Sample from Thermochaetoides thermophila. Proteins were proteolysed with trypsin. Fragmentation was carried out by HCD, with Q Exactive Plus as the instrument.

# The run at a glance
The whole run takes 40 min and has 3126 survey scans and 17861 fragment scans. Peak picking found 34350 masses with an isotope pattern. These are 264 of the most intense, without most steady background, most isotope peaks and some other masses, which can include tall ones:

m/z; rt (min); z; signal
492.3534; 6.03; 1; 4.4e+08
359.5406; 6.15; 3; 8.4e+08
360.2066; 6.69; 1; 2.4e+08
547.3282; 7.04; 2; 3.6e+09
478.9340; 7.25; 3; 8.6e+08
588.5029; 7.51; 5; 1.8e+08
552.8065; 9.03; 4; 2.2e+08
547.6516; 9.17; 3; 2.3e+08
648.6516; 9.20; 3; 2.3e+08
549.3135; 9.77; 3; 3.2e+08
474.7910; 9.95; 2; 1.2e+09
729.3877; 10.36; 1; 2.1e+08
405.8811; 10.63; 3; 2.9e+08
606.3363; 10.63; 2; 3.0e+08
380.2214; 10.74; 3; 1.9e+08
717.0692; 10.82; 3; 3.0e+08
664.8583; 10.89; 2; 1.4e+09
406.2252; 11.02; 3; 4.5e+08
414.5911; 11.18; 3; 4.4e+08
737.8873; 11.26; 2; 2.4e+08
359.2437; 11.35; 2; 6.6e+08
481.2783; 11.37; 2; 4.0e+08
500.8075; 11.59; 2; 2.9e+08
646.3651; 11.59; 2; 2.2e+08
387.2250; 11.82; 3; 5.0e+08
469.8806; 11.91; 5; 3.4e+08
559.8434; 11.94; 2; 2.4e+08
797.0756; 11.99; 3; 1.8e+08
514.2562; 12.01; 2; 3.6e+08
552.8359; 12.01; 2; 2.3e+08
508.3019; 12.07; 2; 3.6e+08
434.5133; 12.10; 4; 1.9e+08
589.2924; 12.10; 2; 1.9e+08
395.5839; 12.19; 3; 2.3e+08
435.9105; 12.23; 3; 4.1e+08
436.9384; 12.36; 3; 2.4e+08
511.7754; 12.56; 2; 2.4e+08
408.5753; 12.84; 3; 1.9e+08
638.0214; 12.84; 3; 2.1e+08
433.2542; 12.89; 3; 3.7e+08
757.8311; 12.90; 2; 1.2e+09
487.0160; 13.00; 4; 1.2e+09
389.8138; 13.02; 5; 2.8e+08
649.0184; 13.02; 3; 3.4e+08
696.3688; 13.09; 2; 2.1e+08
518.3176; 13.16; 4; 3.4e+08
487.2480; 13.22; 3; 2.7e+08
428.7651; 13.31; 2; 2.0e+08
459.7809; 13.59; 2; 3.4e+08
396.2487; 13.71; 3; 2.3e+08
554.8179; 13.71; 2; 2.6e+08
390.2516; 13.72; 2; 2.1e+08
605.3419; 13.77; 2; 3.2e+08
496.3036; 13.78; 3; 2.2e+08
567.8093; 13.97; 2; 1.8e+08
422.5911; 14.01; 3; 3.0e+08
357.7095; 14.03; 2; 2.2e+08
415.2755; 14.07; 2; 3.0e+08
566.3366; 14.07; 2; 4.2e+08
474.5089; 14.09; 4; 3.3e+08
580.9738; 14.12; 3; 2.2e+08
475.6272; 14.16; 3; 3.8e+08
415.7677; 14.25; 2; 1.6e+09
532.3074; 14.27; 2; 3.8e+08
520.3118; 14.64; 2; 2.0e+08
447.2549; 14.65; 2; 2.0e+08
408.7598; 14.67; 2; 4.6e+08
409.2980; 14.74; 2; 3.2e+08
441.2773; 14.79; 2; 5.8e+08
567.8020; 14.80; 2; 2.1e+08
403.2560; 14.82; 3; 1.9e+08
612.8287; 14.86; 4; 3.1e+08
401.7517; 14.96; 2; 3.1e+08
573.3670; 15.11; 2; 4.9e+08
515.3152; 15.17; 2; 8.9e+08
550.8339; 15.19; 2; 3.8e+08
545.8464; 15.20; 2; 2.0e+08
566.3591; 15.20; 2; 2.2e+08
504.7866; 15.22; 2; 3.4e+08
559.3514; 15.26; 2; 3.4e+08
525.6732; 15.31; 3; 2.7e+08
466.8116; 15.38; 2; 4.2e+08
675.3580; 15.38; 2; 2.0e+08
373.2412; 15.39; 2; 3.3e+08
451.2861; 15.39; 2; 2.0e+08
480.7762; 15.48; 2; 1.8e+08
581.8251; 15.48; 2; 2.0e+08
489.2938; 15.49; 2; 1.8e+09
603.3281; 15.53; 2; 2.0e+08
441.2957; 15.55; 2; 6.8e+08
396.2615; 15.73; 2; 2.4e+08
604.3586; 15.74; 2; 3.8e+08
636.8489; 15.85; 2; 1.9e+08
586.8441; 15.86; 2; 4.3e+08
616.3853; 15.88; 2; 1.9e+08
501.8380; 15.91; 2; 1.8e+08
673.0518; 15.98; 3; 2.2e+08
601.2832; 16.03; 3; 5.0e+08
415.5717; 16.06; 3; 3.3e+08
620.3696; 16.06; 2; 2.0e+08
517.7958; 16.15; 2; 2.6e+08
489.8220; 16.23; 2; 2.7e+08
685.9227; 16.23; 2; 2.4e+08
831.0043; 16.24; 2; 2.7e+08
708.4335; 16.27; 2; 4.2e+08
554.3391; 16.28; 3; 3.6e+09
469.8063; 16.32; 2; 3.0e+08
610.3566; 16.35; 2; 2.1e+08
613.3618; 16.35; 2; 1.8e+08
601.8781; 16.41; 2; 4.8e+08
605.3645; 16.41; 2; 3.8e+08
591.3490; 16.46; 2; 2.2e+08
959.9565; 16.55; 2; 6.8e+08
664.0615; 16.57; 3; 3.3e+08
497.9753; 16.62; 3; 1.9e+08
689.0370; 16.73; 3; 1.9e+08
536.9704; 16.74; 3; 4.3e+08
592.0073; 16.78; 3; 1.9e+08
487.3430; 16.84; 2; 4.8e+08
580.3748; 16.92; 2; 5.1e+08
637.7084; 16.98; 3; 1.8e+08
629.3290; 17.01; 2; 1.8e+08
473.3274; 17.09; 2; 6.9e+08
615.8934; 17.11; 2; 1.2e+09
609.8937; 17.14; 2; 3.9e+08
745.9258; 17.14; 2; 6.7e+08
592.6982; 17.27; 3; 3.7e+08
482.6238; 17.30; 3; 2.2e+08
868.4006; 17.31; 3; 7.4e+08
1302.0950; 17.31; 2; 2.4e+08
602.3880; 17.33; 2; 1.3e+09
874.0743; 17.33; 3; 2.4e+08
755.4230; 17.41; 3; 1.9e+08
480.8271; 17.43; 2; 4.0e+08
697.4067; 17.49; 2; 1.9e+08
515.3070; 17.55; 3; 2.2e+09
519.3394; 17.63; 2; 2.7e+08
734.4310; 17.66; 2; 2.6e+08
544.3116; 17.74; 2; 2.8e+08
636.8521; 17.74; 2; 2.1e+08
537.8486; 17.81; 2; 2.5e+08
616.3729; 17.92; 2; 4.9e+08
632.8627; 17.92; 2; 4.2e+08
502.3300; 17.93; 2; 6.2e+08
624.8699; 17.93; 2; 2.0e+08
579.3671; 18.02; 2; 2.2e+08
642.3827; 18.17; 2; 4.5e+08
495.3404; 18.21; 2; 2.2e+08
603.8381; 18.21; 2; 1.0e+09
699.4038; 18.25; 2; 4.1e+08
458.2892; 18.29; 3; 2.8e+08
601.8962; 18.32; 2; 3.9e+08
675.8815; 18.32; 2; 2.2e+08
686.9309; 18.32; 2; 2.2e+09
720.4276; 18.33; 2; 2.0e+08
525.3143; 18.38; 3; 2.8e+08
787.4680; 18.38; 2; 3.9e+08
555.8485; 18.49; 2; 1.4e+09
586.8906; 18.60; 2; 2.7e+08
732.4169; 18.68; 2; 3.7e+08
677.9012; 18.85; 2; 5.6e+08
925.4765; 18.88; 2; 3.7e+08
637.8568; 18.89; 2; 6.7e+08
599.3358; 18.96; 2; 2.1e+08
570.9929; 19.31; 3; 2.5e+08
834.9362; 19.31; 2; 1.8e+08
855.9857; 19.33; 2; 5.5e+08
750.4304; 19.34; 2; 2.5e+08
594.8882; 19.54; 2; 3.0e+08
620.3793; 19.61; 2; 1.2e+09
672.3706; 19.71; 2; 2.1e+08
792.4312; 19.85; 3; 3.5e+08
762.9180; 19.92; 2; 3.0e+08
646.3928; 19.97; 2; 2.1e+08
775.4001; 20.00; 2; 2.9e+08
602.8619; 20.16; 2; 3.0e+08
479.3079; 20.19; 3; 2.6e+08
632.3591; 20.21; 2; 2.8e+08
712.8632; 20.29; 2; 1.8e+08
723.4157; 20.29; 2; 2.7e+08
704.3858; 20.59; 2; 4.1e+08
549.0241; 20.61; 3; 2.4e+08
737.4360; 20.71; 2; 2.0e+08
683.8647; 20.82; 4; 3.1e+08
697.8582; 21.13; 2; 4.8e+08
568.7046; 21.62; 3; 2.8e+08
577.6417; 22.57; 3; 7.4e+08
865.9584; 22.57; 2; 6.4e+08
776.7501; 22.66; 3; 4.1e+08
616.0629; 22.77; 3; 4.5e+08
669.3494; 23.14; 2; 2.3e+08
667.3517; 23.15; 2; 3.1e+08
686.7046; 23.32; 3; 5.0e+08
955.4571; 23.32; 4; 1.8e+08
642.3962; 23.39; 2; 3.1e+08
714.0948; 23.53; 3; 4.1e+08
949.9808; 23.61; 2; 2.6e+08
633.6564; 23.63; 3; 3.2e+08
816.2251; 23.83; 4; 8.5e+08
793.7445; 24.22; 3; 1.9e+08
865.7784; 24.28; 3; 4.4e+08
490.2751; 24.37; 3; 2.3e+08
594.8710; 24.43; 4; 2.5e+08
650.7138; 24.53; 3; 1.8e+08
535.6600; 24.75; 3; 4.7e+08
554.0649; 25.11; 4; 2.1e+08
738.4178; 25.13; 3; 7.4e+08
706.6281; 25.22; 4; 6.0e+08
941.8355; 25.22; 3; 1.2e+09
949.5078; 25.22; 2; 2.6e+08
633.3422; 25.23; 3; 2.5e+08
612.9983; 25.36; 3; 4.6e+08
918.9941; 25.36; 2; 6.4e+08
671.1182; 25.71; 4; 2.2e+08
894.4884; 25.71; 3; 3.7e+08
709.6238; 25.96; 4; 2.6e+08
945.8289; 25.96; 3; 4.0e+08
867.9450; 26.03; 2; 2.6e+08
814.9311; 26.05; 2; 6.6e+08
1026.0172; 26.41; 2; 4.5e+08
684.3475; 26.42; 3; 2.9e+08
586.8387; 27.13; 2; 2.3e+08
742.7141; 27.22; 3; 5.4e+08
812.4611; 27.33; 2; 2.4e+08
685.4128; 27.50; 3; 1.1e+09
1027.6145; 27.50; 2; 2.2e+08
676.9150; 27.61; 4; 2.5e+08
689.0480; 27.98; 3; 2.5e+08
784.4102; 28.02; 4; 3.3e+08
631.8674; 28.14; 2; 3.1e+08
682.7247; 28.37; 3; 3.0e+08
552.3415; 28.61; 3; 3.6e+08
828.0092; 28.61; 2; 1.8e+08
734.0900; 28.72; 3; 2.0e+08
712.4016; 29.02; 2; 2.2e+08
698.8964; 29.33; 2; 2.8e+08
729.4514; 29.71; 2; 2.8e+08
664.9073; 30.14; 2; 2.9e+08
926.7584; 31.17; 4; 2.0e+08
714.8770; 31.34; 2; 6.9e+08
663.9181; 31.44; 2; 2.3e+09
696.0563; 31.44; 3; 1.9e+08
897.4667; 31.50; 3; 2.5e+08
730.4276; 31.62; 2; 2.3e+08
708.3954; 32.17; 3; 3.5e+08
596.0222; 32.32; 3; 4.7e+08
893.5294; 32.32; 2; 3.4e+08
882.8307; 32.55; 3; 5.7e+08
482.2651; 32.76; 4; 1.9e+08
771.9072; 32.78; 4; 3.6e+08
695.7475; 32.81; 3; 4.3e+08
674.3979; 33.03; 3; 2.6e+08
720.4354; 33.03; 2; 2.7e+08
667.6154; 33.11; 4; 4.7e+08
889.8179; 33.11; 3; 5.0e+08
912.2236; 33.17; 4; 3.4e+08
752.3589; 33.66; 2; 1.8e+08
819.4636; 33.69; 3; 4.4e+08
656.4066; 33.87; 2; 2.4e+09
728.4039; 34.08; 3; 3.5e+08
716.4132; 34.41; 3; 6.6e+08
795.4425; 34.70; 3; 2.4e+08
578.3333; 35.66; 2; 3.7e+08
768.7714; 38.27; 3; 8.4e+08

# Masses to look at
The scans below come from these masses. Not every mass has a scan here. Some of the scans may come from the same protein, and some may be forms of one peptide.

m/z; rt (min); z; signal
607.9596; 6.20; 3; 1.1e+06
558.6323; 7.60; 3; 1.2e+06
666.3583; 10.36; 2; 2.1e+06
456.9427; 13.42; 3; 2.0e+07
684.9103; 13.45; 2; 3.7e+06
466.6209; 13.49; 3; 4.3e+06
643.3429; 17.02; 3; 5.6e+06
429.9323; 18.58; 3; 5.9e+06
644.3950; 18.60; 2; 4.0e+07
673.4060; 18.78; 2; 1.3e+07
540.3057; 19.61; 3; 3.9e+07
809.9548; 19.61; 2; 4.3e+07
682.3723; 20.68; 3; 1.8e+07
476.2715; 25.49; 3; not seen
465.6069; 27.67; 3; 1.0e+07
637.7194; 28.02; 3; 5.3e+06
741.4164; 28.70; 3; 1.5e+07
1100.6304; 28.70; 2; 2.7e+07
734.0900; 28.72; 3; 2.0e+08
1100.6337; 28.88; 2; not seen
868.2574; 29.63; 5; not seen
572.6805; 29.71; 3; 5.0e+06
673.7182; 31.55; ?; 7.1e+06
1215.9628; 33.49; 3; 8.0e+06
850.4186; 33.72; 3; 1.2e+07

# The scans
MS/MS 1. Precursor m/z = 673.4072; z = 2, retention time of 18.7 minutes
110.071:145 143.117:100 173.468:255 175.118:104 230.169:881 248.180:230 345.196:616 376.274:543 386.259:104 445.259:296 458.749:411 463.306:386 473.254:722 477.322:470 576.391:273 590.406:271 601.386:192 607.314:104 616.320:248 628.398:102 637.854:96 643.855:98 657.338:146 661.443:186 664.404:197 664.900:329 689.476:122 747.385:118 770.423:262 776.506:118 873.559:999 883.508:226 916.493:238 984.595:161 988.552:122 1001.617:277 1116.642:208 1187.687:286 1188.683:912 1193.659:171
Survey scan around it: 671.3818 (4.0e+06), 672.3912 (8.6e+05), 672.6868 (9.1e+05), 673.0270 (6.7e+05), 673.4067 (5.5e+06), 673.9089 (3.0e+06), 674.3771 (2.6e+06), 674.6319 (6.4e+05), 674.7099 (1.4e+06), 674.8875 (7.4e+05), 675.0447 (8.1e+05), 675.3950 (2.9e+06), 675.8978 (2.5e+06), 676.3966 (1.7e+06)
Peptide: (+229.16)-DQPSLLSK(+229.16) 99%
Protein: Holocytochrome c-type synthase (CTHT_0046440, G0S9M6, Chaetomium thermophilum)
Identified fragments: 230.169 (tag ion), 345.196 (b1), 376.274 (y1), 445.259 (a2), 463.306 (y2), 473.254 (b2), 576.391 (y3), 657.338 (b4), 664.404 (prec-H2O++), 689.476 (y4), 770.423 (b5), 776.506 (y5), 873.559 (y6), 883.508 (b6), 984.595 (y7-NH3), 1001.617 (y7)

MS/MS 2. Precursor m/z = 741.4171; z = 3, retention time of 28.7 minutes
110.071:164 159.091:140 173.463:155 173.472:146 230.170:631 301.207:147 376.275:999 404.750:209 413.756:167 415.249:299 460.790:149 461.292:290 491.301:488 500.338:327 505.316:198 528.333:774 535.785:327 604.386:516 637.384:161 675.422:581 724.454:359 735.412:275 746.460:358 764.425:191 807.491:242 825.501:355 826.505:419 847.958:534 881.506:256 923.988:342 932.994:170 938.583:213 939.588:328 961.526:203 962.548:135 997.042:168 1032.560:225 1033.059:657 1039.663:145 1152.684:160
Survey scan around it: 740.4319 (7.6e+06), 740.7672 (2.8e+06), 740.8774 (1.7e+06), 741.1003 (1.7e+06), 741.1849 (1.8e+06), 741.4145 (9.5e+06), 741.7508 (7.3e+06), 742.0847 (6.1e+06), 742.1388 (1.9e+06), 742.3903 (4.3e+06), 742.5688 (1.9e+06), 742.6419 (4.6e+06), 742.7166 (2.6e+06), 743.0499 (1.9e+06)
Peptide: unassigned

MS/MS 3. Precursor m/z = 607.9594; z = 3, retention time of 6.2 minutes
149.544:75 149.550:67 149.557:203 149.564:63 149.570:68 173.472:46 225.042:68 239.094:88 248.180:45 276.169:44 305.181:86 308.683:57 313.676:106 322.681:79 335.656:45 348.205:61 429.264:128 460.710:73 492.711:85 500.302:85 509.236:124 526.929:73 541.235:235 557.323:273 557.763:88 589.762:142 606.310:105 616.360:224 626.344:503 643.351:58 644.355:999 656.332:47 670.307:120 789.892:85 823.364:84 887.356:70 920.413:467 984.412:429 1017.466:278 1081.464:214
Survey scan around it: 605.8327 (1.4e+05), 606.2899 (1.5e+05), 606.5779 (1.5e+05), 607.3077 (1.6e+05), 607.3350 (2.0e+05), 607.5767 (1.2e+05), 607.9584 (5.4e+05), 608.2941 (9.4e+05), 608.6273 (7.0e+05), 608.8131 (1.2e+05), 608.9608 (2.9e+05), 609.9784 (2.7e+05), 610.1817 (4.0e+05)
Peptide: (+229.16)-AQAGSPPPGC(+57.02)PM(+15.99)HNR 99%
Protein: Holocytochrome c-type synthase (CTHT_0046440, G0S9M6, Chaetomium thermophilum)
Identified fragments: 335.656 (y5++), 429.264 (b2), 460.710 (y8-CH4SO++), 492.711 (y8++), 500.302 (b3), 509.236 (y9-CH4SO++), 541.235 (y9++), 557.323 (b4), 557.763 (y10-CH4SO++), 589.762 (y10++), 606.310 (y5-CH4SO), 616.360 (a5), 626.344 (b5-H2O), 644.355 (b5), 670.307 (y5), 823.364 (y7-CH4SO), 887.356 (y7), 920.413 (y8-CH4SO), 984.412 (y8), 1017.466 (y9-CH4SO), 1081.464 (y9)

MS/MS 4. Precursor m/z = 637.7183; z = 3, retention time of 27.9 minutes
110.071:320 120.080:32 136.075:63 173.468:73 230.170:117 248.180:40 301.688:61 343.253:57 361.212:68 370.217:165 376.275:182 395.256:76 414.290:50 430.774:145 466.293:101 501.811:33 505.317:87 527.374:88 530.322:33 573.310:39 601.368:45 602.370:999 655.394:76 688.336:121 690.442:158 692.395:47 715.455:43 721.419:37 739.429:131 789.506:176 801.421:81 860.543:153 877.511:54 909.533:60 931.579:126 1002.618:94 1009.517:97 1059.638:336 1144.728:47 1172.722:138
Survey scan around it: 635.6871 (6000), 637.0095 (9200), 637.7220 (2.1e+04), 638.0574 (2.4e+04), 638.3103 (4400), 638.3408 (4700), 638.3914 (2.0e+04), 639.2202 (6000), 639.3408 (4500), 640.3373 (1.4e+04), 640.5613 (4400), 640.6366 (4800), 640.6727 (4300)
Peptide: (+229.16)-LALYVAAAGIHPEK(+229.16) 99%
Protein: Malic enzyme-like protein (CTHT_0062150, G0SE23, Chaetomium thermophilum)
Identified fragments: 110.071 (imm. H), 136.075 (imm. Y), 230.170 (tag ion), 301.688 (y3++), 343.253 (b1), 361.212 (y4-H2O++), 370.217 (y4++), 376.275 (y1), 414.290 (b2), 505.317 (y2), 527.374 (b3), 602.370 (y3), 655.394 (b11++), 690.442 (b4), 721.419 (y4-H2O), 739.429 (y4), 789.506 (b5), 860.543 (b6), 909.533 (y6), 931.579 (b7), 1002.618 (b8), 1059.638 (b9), 1144.728 (a10), 1172.722 (b10)

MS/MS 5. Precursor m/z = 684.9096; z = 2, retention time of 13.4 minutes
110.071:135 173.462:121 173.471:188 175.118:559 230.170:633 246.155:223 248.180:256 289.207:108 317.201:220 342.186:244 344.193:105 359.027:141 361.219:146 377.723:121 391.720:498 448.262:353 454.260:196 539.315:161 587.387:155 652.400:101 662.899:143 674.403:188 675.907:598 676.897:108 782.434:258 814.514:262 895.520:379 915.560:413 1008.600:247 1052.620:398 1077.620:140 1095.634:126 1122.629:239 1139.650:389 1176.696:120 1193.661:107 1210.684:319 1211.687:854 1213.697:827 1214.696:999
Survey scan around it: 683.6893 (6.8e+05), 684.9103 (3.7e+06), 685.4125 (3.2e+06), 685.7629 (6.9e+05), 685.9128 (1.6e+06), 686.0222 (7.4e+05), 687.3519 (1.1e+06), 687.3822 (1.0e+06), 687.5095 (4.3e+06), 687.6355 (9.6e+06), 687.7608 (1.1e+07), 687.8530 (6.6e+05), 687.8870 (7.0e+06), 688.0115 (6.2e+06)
Peptide: (+229.16)-SHTQVLISVR 99%
Protein: Delta(14)-sterol reductase (CTHT_0022090, G0S405, Chaetomium thermophilum)
Identified fragments: 110.071 (imm. H), 175.118 (y1), 230.170 (tag ion), 289.207 (a1), 317.201 (b1), 344.193 (y3-NH3), 361.219 (y3), 391.720 (b5++), 448.262 (b6++), 454.260 (b2), 539.315 (b8-H2O++), 587.387 (y5), 675.907 (prec-H2O++), 782.434 (b5), 814.514 (y7), 895.520 (b6), 915.560 (y8), 1008.600 (b7), 1052.620 (y9), 1077.620 (b8-H2O), 1095.634 (b8), 1176.696 (b9-H2O)

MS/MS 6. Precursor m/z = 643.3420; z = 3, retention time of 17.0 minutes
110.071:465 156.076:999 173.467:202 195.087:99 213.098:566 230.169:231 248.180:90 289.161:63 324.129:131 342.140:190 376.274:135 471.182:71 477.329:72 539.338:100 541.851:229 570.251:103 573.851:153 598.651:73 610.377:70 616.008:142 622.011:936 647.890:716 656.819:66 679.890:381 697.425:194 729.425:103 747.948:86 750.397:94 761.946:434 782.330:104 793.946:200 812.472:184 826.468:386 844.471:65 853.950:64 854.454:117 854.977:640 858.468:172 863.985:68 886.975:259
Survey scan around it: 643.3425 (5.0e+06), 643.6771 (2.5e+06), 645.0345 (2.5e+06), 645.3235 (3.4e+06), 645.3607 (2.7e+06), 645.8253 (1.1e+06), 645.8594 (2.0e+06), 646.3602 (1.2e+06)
Peptide: (+229.16)-M(+15.99)LGIK(+229.16)EPDVEEGH 99%
Protein: Amidohydrolase-related domain-containing protein (CTHT_0019320, G0S318, Chaetomium thermophilum)
Identified fragments: 110.071 (imm. H), 156.076 (y1), 195.087 (y2-H2O), 213.098 (y2), 230.169 (tag ion), 324.129 (y3-H2O), 342.140 (y3), 471.182 (y4), 570.251 (y5), 573.851 (b6++), 622.011 (prec-CH4SO+++), 679.890 (b8++), 729.425 (b9++), 782.330 (y7), 793.946 (b10++), 858.468 (b11++), 886.975 (b12++)

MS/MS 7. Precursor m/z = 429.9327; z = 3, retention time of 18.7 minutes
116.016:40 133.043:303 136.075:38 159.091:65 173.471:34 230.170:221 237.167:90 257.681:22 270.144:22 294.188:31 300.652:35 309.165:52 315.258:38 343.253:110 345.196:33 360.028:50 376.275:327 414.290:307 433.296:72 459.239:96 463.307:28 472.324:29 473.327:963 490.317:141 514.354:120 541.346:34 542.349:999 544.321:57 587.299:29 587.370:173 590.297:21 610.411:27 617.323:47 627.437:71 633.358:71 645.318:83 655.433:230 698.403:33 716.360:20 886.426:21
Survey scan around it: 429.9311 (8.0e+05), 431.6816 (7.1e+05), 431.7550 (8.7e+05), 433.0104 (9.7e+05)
Peptide: (+229.16)-LAQIC(+57.02)PK(+229.16) 99%
Protein: 3-hydroxybutyryl-CoA dehydrogenase-like protein (CTHT_0029120, G0S824, Chaetomium thermophilum)
Identified fragments: 133.043 (imm. C(cam)), 230.170 (tag ion), 237.167 (y2++), 315.258 (a1), 343.253 (b1), 376.275 (y1), 414.290 (b2), 473.327 (y2), 514.354 (a3), 542.349 (b3), 627.437 (a4), 633.358 (y3), 655.433 (b4)

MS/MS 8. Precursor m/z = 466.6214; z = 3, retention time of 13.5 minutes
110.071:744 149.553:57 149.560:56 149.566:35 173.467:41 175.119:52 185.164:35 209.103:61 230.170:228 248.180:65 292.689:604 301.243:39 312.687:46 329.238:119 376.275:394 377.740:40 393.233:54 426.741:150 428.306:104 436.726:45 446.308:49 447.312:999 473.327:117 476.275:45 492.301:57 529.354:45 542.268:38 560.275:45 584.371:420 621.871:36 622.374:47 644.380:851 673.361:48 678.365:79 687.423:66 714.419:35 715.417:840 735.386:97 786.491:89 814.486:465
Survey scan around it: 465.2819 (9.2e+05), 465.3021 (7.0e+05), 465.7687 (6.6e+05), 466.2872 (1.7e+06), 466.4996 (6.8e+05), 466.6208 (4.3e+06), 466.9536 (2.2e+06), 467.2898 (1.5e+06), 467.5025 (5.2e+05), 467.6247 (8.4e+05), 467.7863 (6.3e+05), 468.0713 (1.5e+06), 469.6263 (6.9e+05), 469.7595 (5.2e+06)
Peptide: (+229.16)-VVTDAVHAK(+229.16) 99%
Protein: NADH:flavin oxidoreductase/NADH oxidase N-terminal domain-containing protein (CTHT_0036370, G0S7C6, Chaetomium thermophilum)
Identified fragments: 110.071 (imm. H), 209.103 (internal HA), 230.170 (tag ion), 292.689 (y3++), 301.243 (a1), 329.238 (b1), 376.275 (y1), 377.740 (y5++), 426.741 (y6-NH3++), 428.306 (b2), 447.312 (y2), 476.275 (b7++), 529.354 (b3), 584.371 (y3), 644.380 (b4), 687.423 (a5), 715.417 (b5), 786.491 (a6), 814.486 (b6)

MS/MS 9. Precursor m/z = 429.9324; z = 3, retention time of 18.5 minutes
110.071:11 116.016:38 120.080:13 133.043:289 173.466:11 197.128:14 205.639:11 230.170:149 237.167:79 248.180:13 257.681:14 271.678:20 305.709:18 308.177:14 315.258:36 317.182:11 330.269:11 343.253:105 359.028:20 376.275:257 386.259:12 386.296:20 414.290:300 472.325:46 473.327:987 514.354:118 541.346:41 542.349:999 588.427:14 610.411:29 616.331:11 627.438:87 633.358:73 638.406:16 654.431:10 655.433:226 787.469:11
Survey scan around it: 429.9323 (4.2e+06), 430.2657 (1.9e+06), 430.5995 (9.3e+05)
The same precursor as scan 7 and at about the same time. Recurring here: scan 7's b1, b2, b3, b4, y1, y2, y2++ and y3.
Peptide: (+229.16)-LAQIC(+57.02)PK(+229.16) 99%
Protein: 3-hydroxybutyryl-CoA dehydrogenase-like protein (CTHT_0029120, G0S824, Chaetomium thermophilum)
Identified fragments: 133.043 (imm. C(cam)), 230.170 (tag ion), 237.167 (y2++), 315.258 (a1), 317.182 (y3++), 343.253 (b1), 376.275 (y1), 386.296 (a2), 414.290 (b2), 473.327 (y2), 514.354 (a3), 542.349 (b3), 616.331 (y3-NH3), 627.438 (a4), 633.358 (y3), 638.406 (b4-NH3), 655.433 (b4)

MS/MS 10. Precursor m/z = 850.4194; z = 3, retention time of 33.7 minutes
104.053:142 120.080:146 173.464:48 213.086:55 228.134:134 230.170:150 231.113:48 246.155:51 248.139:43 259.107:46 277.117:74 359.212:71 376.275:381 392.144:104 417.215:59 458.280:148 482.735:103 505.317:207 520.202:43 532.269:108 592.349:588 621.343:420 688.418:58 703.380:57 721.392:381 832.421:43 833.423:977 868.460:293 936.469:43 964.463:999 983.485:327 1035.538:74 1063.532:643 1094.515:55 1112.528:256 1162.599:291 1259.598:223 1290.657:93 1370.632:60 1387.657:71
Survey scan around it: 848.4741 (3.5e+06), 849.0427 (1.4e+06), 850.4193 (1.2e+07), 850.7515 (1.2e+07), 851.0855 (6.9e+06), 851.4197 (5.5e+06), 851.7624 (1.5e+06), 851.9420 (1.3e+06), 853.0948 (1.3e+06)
Peptide: (+229.16)-EVYPDMVVQFEDFESEK(+229.16) 99%
Protein: Malic enzyme-like protein (CTHT_0062150, G0SE23, Chaetomium thermophilum)
Identified fragments: 104.053 (imm. M), 120.080 (imm. F), 213.086 (internal PD), 228.134 (internal VQ), 230.170 (tag ion), 259.107 (internal FE-H2O), 277.117 (internal FE), 359.212 (b1), 376.275 (y1), 392.144 (internal FED), 458.280 (b2), 505.317 (y2), 520.202 (internal QFED), 592.349 (y3), 621.343 (b3), 703.380 (y4-H2O), 721.392 (y4), 833.423 (b5), 868.460 (y5), 936.469 (a6), 964.463 (b6), 983.485 (y6), 1035.538 (a7), 1063.532 (b7), 1094.515 (y7-H2O), 1112.528 (y7), 1162.599 (b8), 1259.598 (y8), 1290.657 (b9), 1370.632 (y9-NH3), 1387.657 (y9)

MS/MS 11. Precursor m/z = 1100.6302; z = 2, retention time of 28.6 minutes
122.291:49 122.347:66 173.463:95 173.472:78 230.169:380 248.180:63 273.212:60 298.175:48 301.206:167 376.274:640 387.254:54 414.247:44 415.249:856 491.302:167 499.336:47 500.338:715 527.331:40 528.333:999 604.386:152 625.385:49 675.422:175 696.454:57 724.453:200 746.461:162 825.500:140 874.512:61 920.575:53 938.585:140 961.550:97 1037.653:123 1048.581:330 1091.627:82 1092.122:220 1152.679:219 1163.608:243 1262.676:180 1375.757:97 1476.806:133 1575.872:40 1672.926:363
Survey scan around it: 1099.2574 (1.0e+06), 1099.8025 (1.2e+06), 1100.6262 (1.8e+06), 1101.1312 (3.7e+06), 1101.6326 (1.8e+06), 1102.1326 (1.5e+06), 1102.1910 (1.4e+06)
Peptide: (+229.16)-ANIPVTLVDSSQAALDK(+229.16) 99%
Protein: 3-hydroxybutyryl-CoA dehydrogenase-like protein (CTHT_0029120, G0S824, Chaetomium thermophilum)
Identified fragments: 230.169 (tag ion), 273.212 (a1), 298.175 (internal PVT), 301.206 (b1), 376.274 (y1), 387.254 (a2), 415.249 (b2), 491.302 (y2), 500.338 (a3), 528.333 (b3), 604.386 (y3), 625.385 (b4), 675.422 (y4), 696.454 (a5), 724.453 (b5), 746.461 (y5), 825.500 (b6), 874.512 (y6), 920.575 (b7-H2O), 938.585 (b7), 961.550 (y7), 1037.653 (b8), 1048.581 (y8), 1091.627 (prec-H2O++), 1092.122 (prec-NH3++), 1152.679 (b9), 1163.608 (y9), 1262.676 (y10), 1375.757 (y11), 1476.806 (y12), 1575.872 (y13), 1672.926 (y14)

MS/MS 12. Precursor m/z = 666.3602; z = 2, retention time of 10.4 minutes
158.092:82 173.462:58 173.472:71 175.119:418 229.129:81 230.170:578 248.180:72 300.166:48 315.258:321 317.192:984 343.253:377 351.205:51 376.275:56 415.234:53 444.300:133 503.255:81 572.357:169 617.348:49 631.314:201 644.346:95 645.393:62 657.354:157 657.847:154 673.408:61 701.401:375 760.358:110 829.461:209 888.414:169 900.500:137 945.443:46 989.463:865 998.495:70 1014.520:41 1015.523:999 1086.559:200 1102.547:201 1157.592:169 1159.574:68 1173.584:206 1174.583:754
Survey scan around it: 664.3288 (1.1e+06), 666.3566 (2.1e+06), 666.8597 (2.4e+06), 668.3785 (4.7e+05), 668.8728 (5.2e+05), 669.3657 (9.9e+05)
Peptide: (+229.16)-ITQEQADAAR 99%
Protein: 3-hydroxybutyryl-CoA dehydrogenase-like protein (CTHT_0029120, G0S824, Chaetomium thermophilum)
Identified fragments: 158.092 (y1-NH3), 175.119 (y1), 229.129 (y2-NH3), 230.170 (tag ion), 300.166 (y3-NH3), 315.258 (a1), 317.192 (y3), 343.253 (b1), 444.300 (b2), 503.255 (y5), 572.357 (b3), 631.314 (y6), 657.354 (prec-H2O++), 657.847 (prec-NH3++), 673.408 (a4), 701.401 (b4), 760.358 (y7), 829.461 (b5), 888.414 (y8), 900.500 (b6), 989.463 (y9), 998.495 (b7-NH3), 1015.523 (b7), 1086.559 (b8), 1157.592 (b9)

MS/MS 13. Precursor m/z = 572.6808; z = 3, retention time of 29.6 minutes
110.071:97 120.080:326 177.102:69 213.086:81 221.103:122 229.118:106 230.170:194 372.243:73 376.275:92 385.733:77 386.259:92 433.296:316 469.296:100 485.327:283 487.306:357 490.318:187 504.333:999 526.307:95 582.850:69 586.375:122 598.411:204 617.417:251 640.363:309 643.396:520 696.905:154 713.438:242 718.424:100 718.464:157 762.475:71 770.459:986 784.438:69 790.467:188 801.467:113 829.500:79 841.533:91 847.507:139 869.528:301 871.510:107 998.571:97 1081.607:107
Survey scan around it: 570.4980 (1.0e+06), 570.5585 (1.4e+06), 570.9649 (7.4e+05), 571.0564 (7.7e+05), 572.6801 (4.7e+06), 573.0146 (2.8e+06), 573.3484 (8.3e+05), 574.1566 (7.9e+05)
Peptide: (+229.16)-SIVEAAADIIQK(+229.16) 60%
Protein: PCI domain-containing protein (CTHT_0034350, G0S666, Chaetomium thermophilum), if the peptide is right
Identified fragments: 230.170 (tag ion), 376.275 (y1), 487.306 (y2-NH3), 504.333 (y2), 617.417 (y3), 871.510 (b7), 1081.607 (b9-H2O)

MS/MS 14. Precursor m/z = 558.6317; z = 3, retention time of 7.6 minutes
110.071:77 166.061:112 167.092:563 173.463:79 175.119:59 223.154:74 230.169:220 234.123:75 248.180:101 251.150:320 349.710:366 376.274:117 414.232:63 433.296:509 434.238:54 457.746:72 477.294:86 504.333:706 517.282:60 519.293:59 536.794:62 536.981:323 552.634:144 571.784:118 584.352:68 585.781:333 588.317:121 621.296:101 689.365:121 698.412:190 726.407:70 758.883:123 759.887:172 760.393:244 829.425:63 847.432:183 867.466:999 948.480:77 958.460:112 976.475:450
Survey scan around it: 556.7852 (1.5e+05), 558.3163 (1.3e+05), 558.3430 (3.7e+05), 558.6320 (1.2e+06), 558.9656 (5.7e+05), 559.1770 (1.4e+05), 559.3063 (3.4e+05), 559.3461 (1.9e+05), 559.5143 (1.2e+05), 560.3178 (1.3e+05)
Peptide: (+229.16)-SEAATASEH(+57.02)AGK(+229.16) 90%
Protein: Amidohydrolase-related domain-containing protein (CTHT_0019320, G0S318, Chaetomium thermophilum)
Identified fragments: 110.071 (imm. H), 230.169 (tag ion), 349.710 (y4++), 376.274 (y1), 414.232 (y5++), 433.296 (y2), 457.746 (y6++), 504.333 (y3), 517.282 (b3), 585.781 (b9++), 588.317 (b4), 621.296 (b10++), 689.365 (b5), 698.412 (y4), 829.425 (b7-H2O), 847.432 (b7), 948.480 (a8), 958.460 (b8-H2O), 976.475 (b8)

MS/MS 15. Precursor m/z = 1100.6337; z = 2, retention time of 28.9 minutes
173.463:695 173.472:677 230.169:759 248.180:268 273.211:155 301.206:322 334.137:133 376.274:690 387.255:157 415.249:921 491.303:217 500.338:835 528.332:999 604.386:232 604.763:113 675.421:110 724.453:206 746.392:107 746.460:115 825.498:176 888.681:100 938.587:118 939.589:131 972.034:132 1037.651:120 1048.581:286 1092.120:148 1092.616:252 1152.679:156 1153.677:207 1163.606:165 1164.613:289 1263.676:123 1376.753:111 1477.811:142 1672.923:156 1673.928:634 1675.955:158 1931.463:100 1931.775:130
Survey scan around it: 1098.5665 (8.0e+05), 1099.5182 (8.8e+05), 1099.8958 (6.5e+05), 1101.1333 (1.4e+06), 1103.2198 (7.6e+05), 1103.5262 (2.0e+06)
Same precursor as scan 11 and at about the same time. Recurring here: that scan's y1, y2, y3, y4, y5, y8, y9 and y14.
Peptide: (+229.16)-ANIPVTLVDSSQAALDK(+229.16) 99%
Protein: 3-hydroxybutyryl-CoA dehydrogenase-like protein (CTHT_0029120, G0S824, Chaetomium thermophilum)
Identified fragments: 230.169 (tag ion), 273.211 (a1), 301.206 (b1), 376.274 (y1), 387.255 (a2), 415.249 (b2), 491.303 (y2), 500.338 (a3), 528.332 (b3), 604.386 (y3), 675.421 (y4), 724.453 (b5), 746.460 (y5), 825.498 (b6), 938.587 (b7), 939.589 (b7 isotope), 1037.651 (b8), 1048.581 (y8), 1092.120 (prec-NH3++), 1092.616 (prec-NH3++ isotope), 1152.679 (b9), 1153.677 (b9 isotope), 1163.606 (y9), 1672.923 (y14)

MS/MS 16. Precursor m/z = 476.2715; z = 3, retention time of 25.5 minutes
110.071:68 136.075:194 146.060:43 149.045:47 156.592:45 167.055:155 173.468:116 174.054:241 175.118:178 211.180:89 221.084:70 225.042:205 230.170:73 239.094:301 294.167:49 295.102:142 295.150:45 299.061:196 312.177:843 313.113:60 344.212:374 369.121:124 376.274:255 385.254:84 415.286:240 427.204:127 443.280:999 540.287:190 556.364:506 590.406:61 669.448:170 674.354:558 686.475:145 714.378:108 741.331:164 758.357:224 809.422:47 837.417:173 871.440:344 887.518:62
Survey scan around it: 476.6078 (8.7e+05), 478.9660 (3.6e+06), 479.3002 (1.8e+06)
Peptide: (+229.16)-NVILW(+31.99)LDHR 90%
Protein: Uncharacterized protein (CTHT_0008470, G0S023, Chaetomium thermophilum)
Identified fragments: 110.071 (imm. H), 156.592 (y2++), 175.118 (y1), 230.170 (tag ion), 294.167 (y2-H2O), 295.150 (y2-NH3), 312.177 (y2), 344.212 (b1), 415.286 (a2), 427.204 (y3), 443.280 (b2), 540.287 (y4), 556.364 (b3), 669.448 (b4), 741.331 (y5-NH3), 758.357 (y5), 871.440 (y6), 887.518 (b5)

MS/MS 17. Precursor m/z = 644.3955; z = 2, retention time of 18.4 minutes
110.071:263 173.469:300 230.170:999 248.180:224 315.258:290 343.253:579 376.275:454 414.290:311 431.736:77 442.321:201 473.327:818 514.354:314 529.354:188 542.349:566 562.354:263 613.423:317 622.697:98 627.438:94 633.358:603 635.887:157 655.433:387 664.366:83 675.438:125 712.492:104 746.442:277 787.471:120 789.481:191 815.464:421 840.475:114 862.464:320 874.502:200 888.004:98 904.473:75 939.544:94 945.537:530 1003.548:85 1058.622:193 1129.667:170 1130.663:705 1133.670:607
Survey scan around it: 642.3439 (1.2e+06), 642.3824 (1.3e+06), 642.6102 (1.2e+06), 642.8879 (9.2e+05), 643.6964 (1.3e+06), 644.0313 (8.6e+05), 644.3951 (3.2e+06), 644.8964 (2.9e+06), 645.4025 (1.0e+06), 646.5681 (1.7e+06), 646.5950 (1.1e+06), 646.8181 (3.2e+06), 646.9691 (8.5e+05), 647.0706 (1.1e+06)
Same neutral mass as scan 7, in a different charge state and at about the same time. Recurring here: scan 7's b1, b2, b3, b4, y1, y2 and y3.
Peptide: (+229.16)-LAQIC(+57.02)PK(+229.16) 99%
Protein: 3-hydroxybutyryl-CoA dehydrogenase-like protein (CTHT_0029120, G0S824, Chaetomium thermophilum)
Identified fragments: 230.170 (tag ion), 315.258 (a1), 343.253 (b1), 376.275 (y1), 414.290 (b2), 473.327 (y2), 514.354 (a3), 542.349 (b3), 627.438 (a4), 633.358 (y3), 635.887 (prec-NH3++), 655.433 (b4), 746.442 (y4), 787.471 (a5), 815.464 (b5), 874.502 (y5), 945.537 (y6)

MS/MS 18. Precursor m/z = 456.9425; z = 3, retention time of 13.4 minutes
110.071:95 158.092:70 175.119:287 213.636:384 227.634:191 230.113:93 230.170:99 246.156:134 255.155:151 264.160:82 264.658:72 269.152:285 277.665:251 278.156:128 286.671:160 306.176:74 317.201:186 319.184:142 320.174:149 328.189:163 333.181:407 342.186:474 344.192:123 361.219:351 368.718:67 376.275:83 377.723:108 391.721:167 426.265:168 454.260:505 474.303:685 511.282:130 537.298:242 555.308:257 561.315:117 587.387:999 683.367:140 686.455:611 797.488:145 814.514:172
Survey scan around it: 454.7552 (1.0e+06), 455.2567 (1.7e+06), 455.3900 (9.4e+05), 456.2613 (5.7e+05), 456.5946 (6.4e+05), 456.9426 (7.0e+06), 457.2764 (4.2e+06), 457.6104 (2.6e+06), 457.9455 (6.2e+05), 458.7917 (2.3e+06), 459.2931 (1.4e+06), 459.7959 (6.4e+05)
Same neutral mass as scan 5, in a different charge state and at about the same time. The peaks in common include scan 5's b1, b2, b5++, y1, y3, y5 and y7.
Peptide: (+229.16)-SHTQVLISVR 99%
Protein: Delta(14)-sterol reductase (CTHT_0022090, G0S405, Chaetomium thermophilum)
Identified fragments: 110.071 (imm. H), 158.092 (y1-NH3), 175.119 (y1), 227.634 (b2++), 230.113 (internal TQ), 230.170 (tag ion), 269.152 (b3-H2O++), 278.156 (b3++), 317.201 (b1), 333.181 (b4-H2O++), 342.186 (b4++), 344.192 (y3-NH3), 361.219 (y3), 391.721 (b5++), 426.265 (a2), 454.260 (b2), 474.303 (y4), 537.298 (b3-H2O), 555.308 (b3), 587.387 (y5), 683.367 (b4), 686.455 (y6), 797.488 (y7-NH3), 814.514 (y7)

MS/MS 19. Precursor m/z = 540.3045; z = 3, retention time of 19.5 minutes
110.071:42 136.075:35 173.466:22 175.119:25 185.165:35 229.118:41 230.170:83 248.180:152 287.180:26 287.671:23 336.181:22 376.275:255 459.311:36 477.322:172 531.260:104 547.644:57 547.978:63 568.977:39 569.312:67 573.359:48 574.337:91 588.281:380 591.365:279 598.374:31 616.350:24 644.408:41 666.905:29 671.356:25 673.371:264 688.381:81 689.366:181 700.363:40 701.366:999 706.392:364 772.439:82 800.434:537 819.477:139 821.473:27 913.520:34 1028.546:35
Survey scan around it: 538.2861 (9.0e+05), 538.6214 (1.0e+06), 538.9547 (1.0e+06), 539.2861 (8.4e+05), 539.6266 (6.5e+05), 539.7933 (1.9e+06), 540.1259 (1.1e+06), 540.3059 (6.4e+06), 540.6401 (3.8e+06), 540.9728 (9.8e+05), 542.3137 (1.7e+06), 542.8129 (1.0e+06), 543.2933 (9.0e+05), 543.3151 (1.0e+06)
Peptide: (+229.16)-GEDGLVLDNTK(+229.16) 99%
Protein: Amidohydrolase-related domain-containing protein (CTHT_0019320, G0S318, Chaetomium thermophilum)
Identified fragments: 229.118 (internal LD), 230.170 (tag ion), 287.180 (y3-H2O++), 287.671 (y3-NH3++), 376.275 (y1), 459.311 (y2-H2O), 477.322 (y2), 531.260 (b3), 573.359 (y3-H2O), 574.337 (y3-NH3), 588.281 (b4), 591.365 (y3), 673.371 (a5), 688.381 (y4-H2O), 689.366 (y4-NH3), 701.366 (b5), 706.392 (y4), 772.439 (a6), 800.434 (b6), 819.477 (y5), 913.520 (b7), 1028.546 (b8)

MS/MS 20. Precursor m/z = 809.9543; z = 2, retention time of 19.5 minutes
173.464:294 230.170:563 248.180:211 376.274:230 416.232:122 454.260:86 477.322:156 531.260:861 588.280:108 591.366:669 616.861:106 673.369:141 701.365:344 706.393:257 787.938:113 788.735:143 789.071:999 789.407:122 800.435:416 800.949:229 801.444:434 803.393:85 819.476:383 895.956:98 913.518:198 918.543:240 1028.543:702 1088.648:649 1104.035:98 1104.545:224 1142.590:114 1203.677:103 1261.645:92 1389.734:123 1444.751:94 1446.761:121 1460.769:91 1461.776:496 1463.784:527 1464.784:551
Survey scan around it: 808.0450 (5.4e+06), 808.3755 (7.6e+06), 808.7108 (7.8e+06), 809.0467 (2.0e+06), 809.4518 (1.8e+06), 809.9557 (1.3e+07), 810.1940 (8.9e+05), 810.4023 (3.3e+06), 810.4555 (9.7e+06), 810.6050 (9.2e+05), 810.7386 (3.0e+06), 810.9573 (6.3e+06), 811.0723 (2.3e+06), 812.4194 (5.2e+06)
Same neutral mass as scan 19, at another charge and at about the same time. The peaks in common include that scan's b6, b7, b8, y1, y2, y3, y4 and y5.
Peptide: (+229.16)-GEDGLVLDNTK(+229.16) 99%
Protein: Amidohydrolase-related domain-containing protein (CTHT_0019320, G0S318, Chaetomium thermophilum)
Identified fragments: 230.170 (tag ion), 376.274 (y1), 416.232 (b2), 477.322 (y2), 531.260 (b3), 588.280 (b4), 591.366 (y3), 673.369 (a5), 701.365 (b5), 706.393 (y4), 800.435 (b6), 800.949 (prec-H2O++), 801.444 (prec-NH3++), 819.476 (y5), 913.518 (b7), 918.543 (y6), 1028.543 (b8), 1088.648 (y8), 1142.590 (b9), 1203.677 (y9)

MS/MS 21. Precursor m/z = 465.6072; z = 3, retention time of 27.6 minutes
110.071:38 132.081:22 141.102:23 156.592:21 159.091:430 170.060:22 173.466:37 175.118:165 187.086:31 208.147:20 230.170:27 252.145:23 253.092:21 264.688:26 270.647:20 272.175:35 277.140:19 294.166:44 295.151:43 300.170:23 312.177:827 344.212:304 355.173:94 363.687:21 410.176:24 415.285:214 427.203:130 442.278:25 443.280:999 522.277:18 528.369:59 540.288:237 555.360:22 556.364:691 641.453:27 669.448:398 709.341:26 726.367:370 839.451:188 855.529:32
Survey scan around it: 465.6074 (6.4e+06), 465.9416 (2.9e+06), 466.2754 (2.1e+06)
Compared with scan 16, this peptide measures about 31.99 Da lighter. Recurring here: scan 16's b2, b3, b4, y1, y2, y2++, y3 and y4. Moved by the same mass: that scan's b5 to 855.529, y5 to 726.367, y6 to 839.451.
Peptide: (+229.16)-NVILWLDHR 99%
Protein: Uncharacterized protein (CTHT_0008470, G0S023, Chaetomium thermophilum)
Identified fragments: 110.071 (imm. H), 156.592 (y2++), 159.091 (imm. W), 175.118 (y1), 230.170 (tag ion), 253.092 (internal DH), 270.647 (y4++), 272.175 (internal LW-CO), 294.166 (y2-H2O), 295.151 (y2-NH3), 300.170 (internal LW), 312.177 (y2), 344.212 (b1), 355.173 (y5-NH3++), 363.687 (y5++), 410.176 (y3-NH3), 415.285 (a2), 427.203 (y3), 443.280 (b2), 522.277 (y4-H2O), 528.369 (a3), 540.288 (y4), 556.364 (b3), 641.453 (a4), 669.448 (b4), 709.341 (y5-NH3), 726.367 (y5), 839.451 (y6), 855.529 (b5)

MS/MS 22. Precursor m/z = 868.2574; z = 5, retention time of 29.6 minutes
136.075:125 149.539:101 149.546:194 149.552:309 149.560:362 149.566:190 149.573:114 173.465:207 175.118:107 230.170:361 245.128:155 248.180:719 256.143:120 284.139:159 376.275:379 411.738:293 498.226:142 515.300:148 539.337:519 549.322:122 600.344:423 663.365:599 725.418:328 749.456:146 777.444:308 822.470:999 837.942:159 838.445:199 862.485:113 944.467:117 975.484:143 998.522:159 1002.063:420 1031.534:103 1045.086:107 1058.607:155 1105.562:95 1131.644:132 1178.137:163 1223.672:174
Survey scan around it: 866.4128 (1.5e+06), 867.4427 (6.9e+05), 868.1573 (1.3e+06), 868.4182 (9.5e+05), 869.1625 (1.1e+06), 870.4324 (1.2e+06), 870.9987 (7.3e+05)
Peptide: no confident match

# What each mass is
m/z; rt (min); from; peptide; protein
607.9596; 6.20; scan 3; (+229.16)-AQAGSPPPGC(+57.02)PM(+15.99)HNR; Holocytochrome c-type synthase (G0S9M6)
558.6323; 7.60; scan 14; (+229.16)-SEAATASEH(+57.02)AGK(+229.16); Amidohydrolase-related domain-containing protein (G0S318)
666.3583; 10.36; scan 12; (+229.16)-ITQEQADAAR; 3-hydroxybutyryl-CoA dehydrogenase-like protein (G0S824)
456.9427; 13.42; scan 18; (+229.16)-SHTQVLISVR; Delta(14)-sterol reductase (G0S405)
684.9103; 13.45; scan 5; (+229.16)-SHTQVLISVR; Delta(14)-sterol reductase (G0S405)
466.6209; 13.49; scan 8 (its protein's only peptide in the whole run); (+229.16)-VVTDAVHAK(+229.16); NADH:flavin oxidoreductase/NADH oxidase N-terminal domain-containing protein (G0S7C6) (rests on one peptide)
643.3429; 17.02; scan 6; (+229.16)-M(+15.99)LGIK(+229.16)EPDVEEGH; Amidohydrolase-related domain-containing protein (G0S318)
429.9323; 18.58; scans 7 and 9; (+229.16)-LAQIC(+57.02)PK(+229.16); 3-hydroxybutyryl-CoA dehydrogenase-like protein (G0S824)
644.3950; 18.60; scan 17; (+229.16)-LAQIC(+57.02)PK(+229.16); 3-hydroxybutyryl-CoA dehydrogenase-like protein (G0S824)
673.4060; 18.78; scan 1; (+229.16)-DQPSLLSK(+229.16); Holocytochrome c-type synthase (G0S9M6)
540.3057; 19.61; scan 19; (+229.16)-GEDGLVLDNTK(+229.16); Amidohydrolase-related domain-containing protein (G0S318)
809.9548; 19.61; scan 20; (+229.16)-GEDGLVLDNTK(+229.16); Amidohydrolase-related domain-containing protein (G0S318)
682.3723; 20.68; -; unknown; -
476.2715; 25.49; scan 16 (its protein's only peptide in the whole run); (+229.16)-NVILW(+31.99)LDHR; Uncharacterized protein (G0S023) (rests on one peptide)
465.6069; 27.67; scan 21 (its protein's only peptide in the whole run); (+229.16)-NVILWLDHR; Uncharacterized protein (G0S023) (rests on one peptide)
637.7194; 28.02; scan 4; (+229.16)-LALYVAAAGIHPEK(+229.16); Malic enzyme-like protein (G0SE23)
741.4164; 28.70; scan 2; unknown; -
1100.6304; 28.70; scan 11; (+229.16)-ANIPVTLVDSSQAALDK(+229.16); 3-hydroxybutyryl-CoA dehydrogenase-like protein (G0S824)
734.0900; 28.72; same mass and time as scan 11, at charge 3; (+229.16)-ANIPVTLVDSSQAALDK(+229.16); 3-hydroxybutyryl-CoA dehydrogenase-like protein (G0S824)
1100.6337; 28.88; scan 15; (+229.16)-ANIPVTLVDSSQAALDK(+229.16); 3-hydroxybutyryl-CoA dehydrogenase-like protein (G0S824)
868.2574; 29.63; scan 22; unknown; -
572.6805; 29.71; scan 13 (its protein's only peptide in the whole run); (+229.16)-SIVEAAADIIQK(+229.16) (uncertain); PCI domain-containing protein (G0S666), if the peptide is right (rests on one peptide)
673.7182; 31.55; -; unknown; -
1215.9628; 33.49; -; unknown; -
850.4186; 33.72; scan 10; (+229.16)-EVYPDMVVQFEDFESEK(+229.16); Malic enzyme-like protein (G0SE23)

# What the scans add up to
- Scans 1 and 3: 2 peptides of Holocytochrome c-type synthase (CTHT_0046440, G0S9M6, Chaetomium thermophilum). These scans cover residues 24-38 and 89-96 of its 338 residues.
- Scans 4 and 10: 2 peptides of Malic enzyme-like protein (CTHT_0062150, G0SE23, Chaetomium thermophilum). These scans cover residues 450-463 and 510-526 of its 846 residues.
- Scans 6, 14, 19 and 20: 3 peptides of Amidohydrolase-related domain-containing protein (CTHT_0019320, G0S318, Chaetomium thermophilum). These scans cover residues 453-464, 682-692 and 943-955 of its 984 residues.
- Scans 7, 9, 11, 12, 15 and 17: 3 peptides of 3-hydroxybutyryl-CoA dehydrogenase-like protein (CTHT_0029120, G0S824, Chaetomium thermophilum). These scans cover residues 52-68, 86-95 and 131-137 of its 318 residues.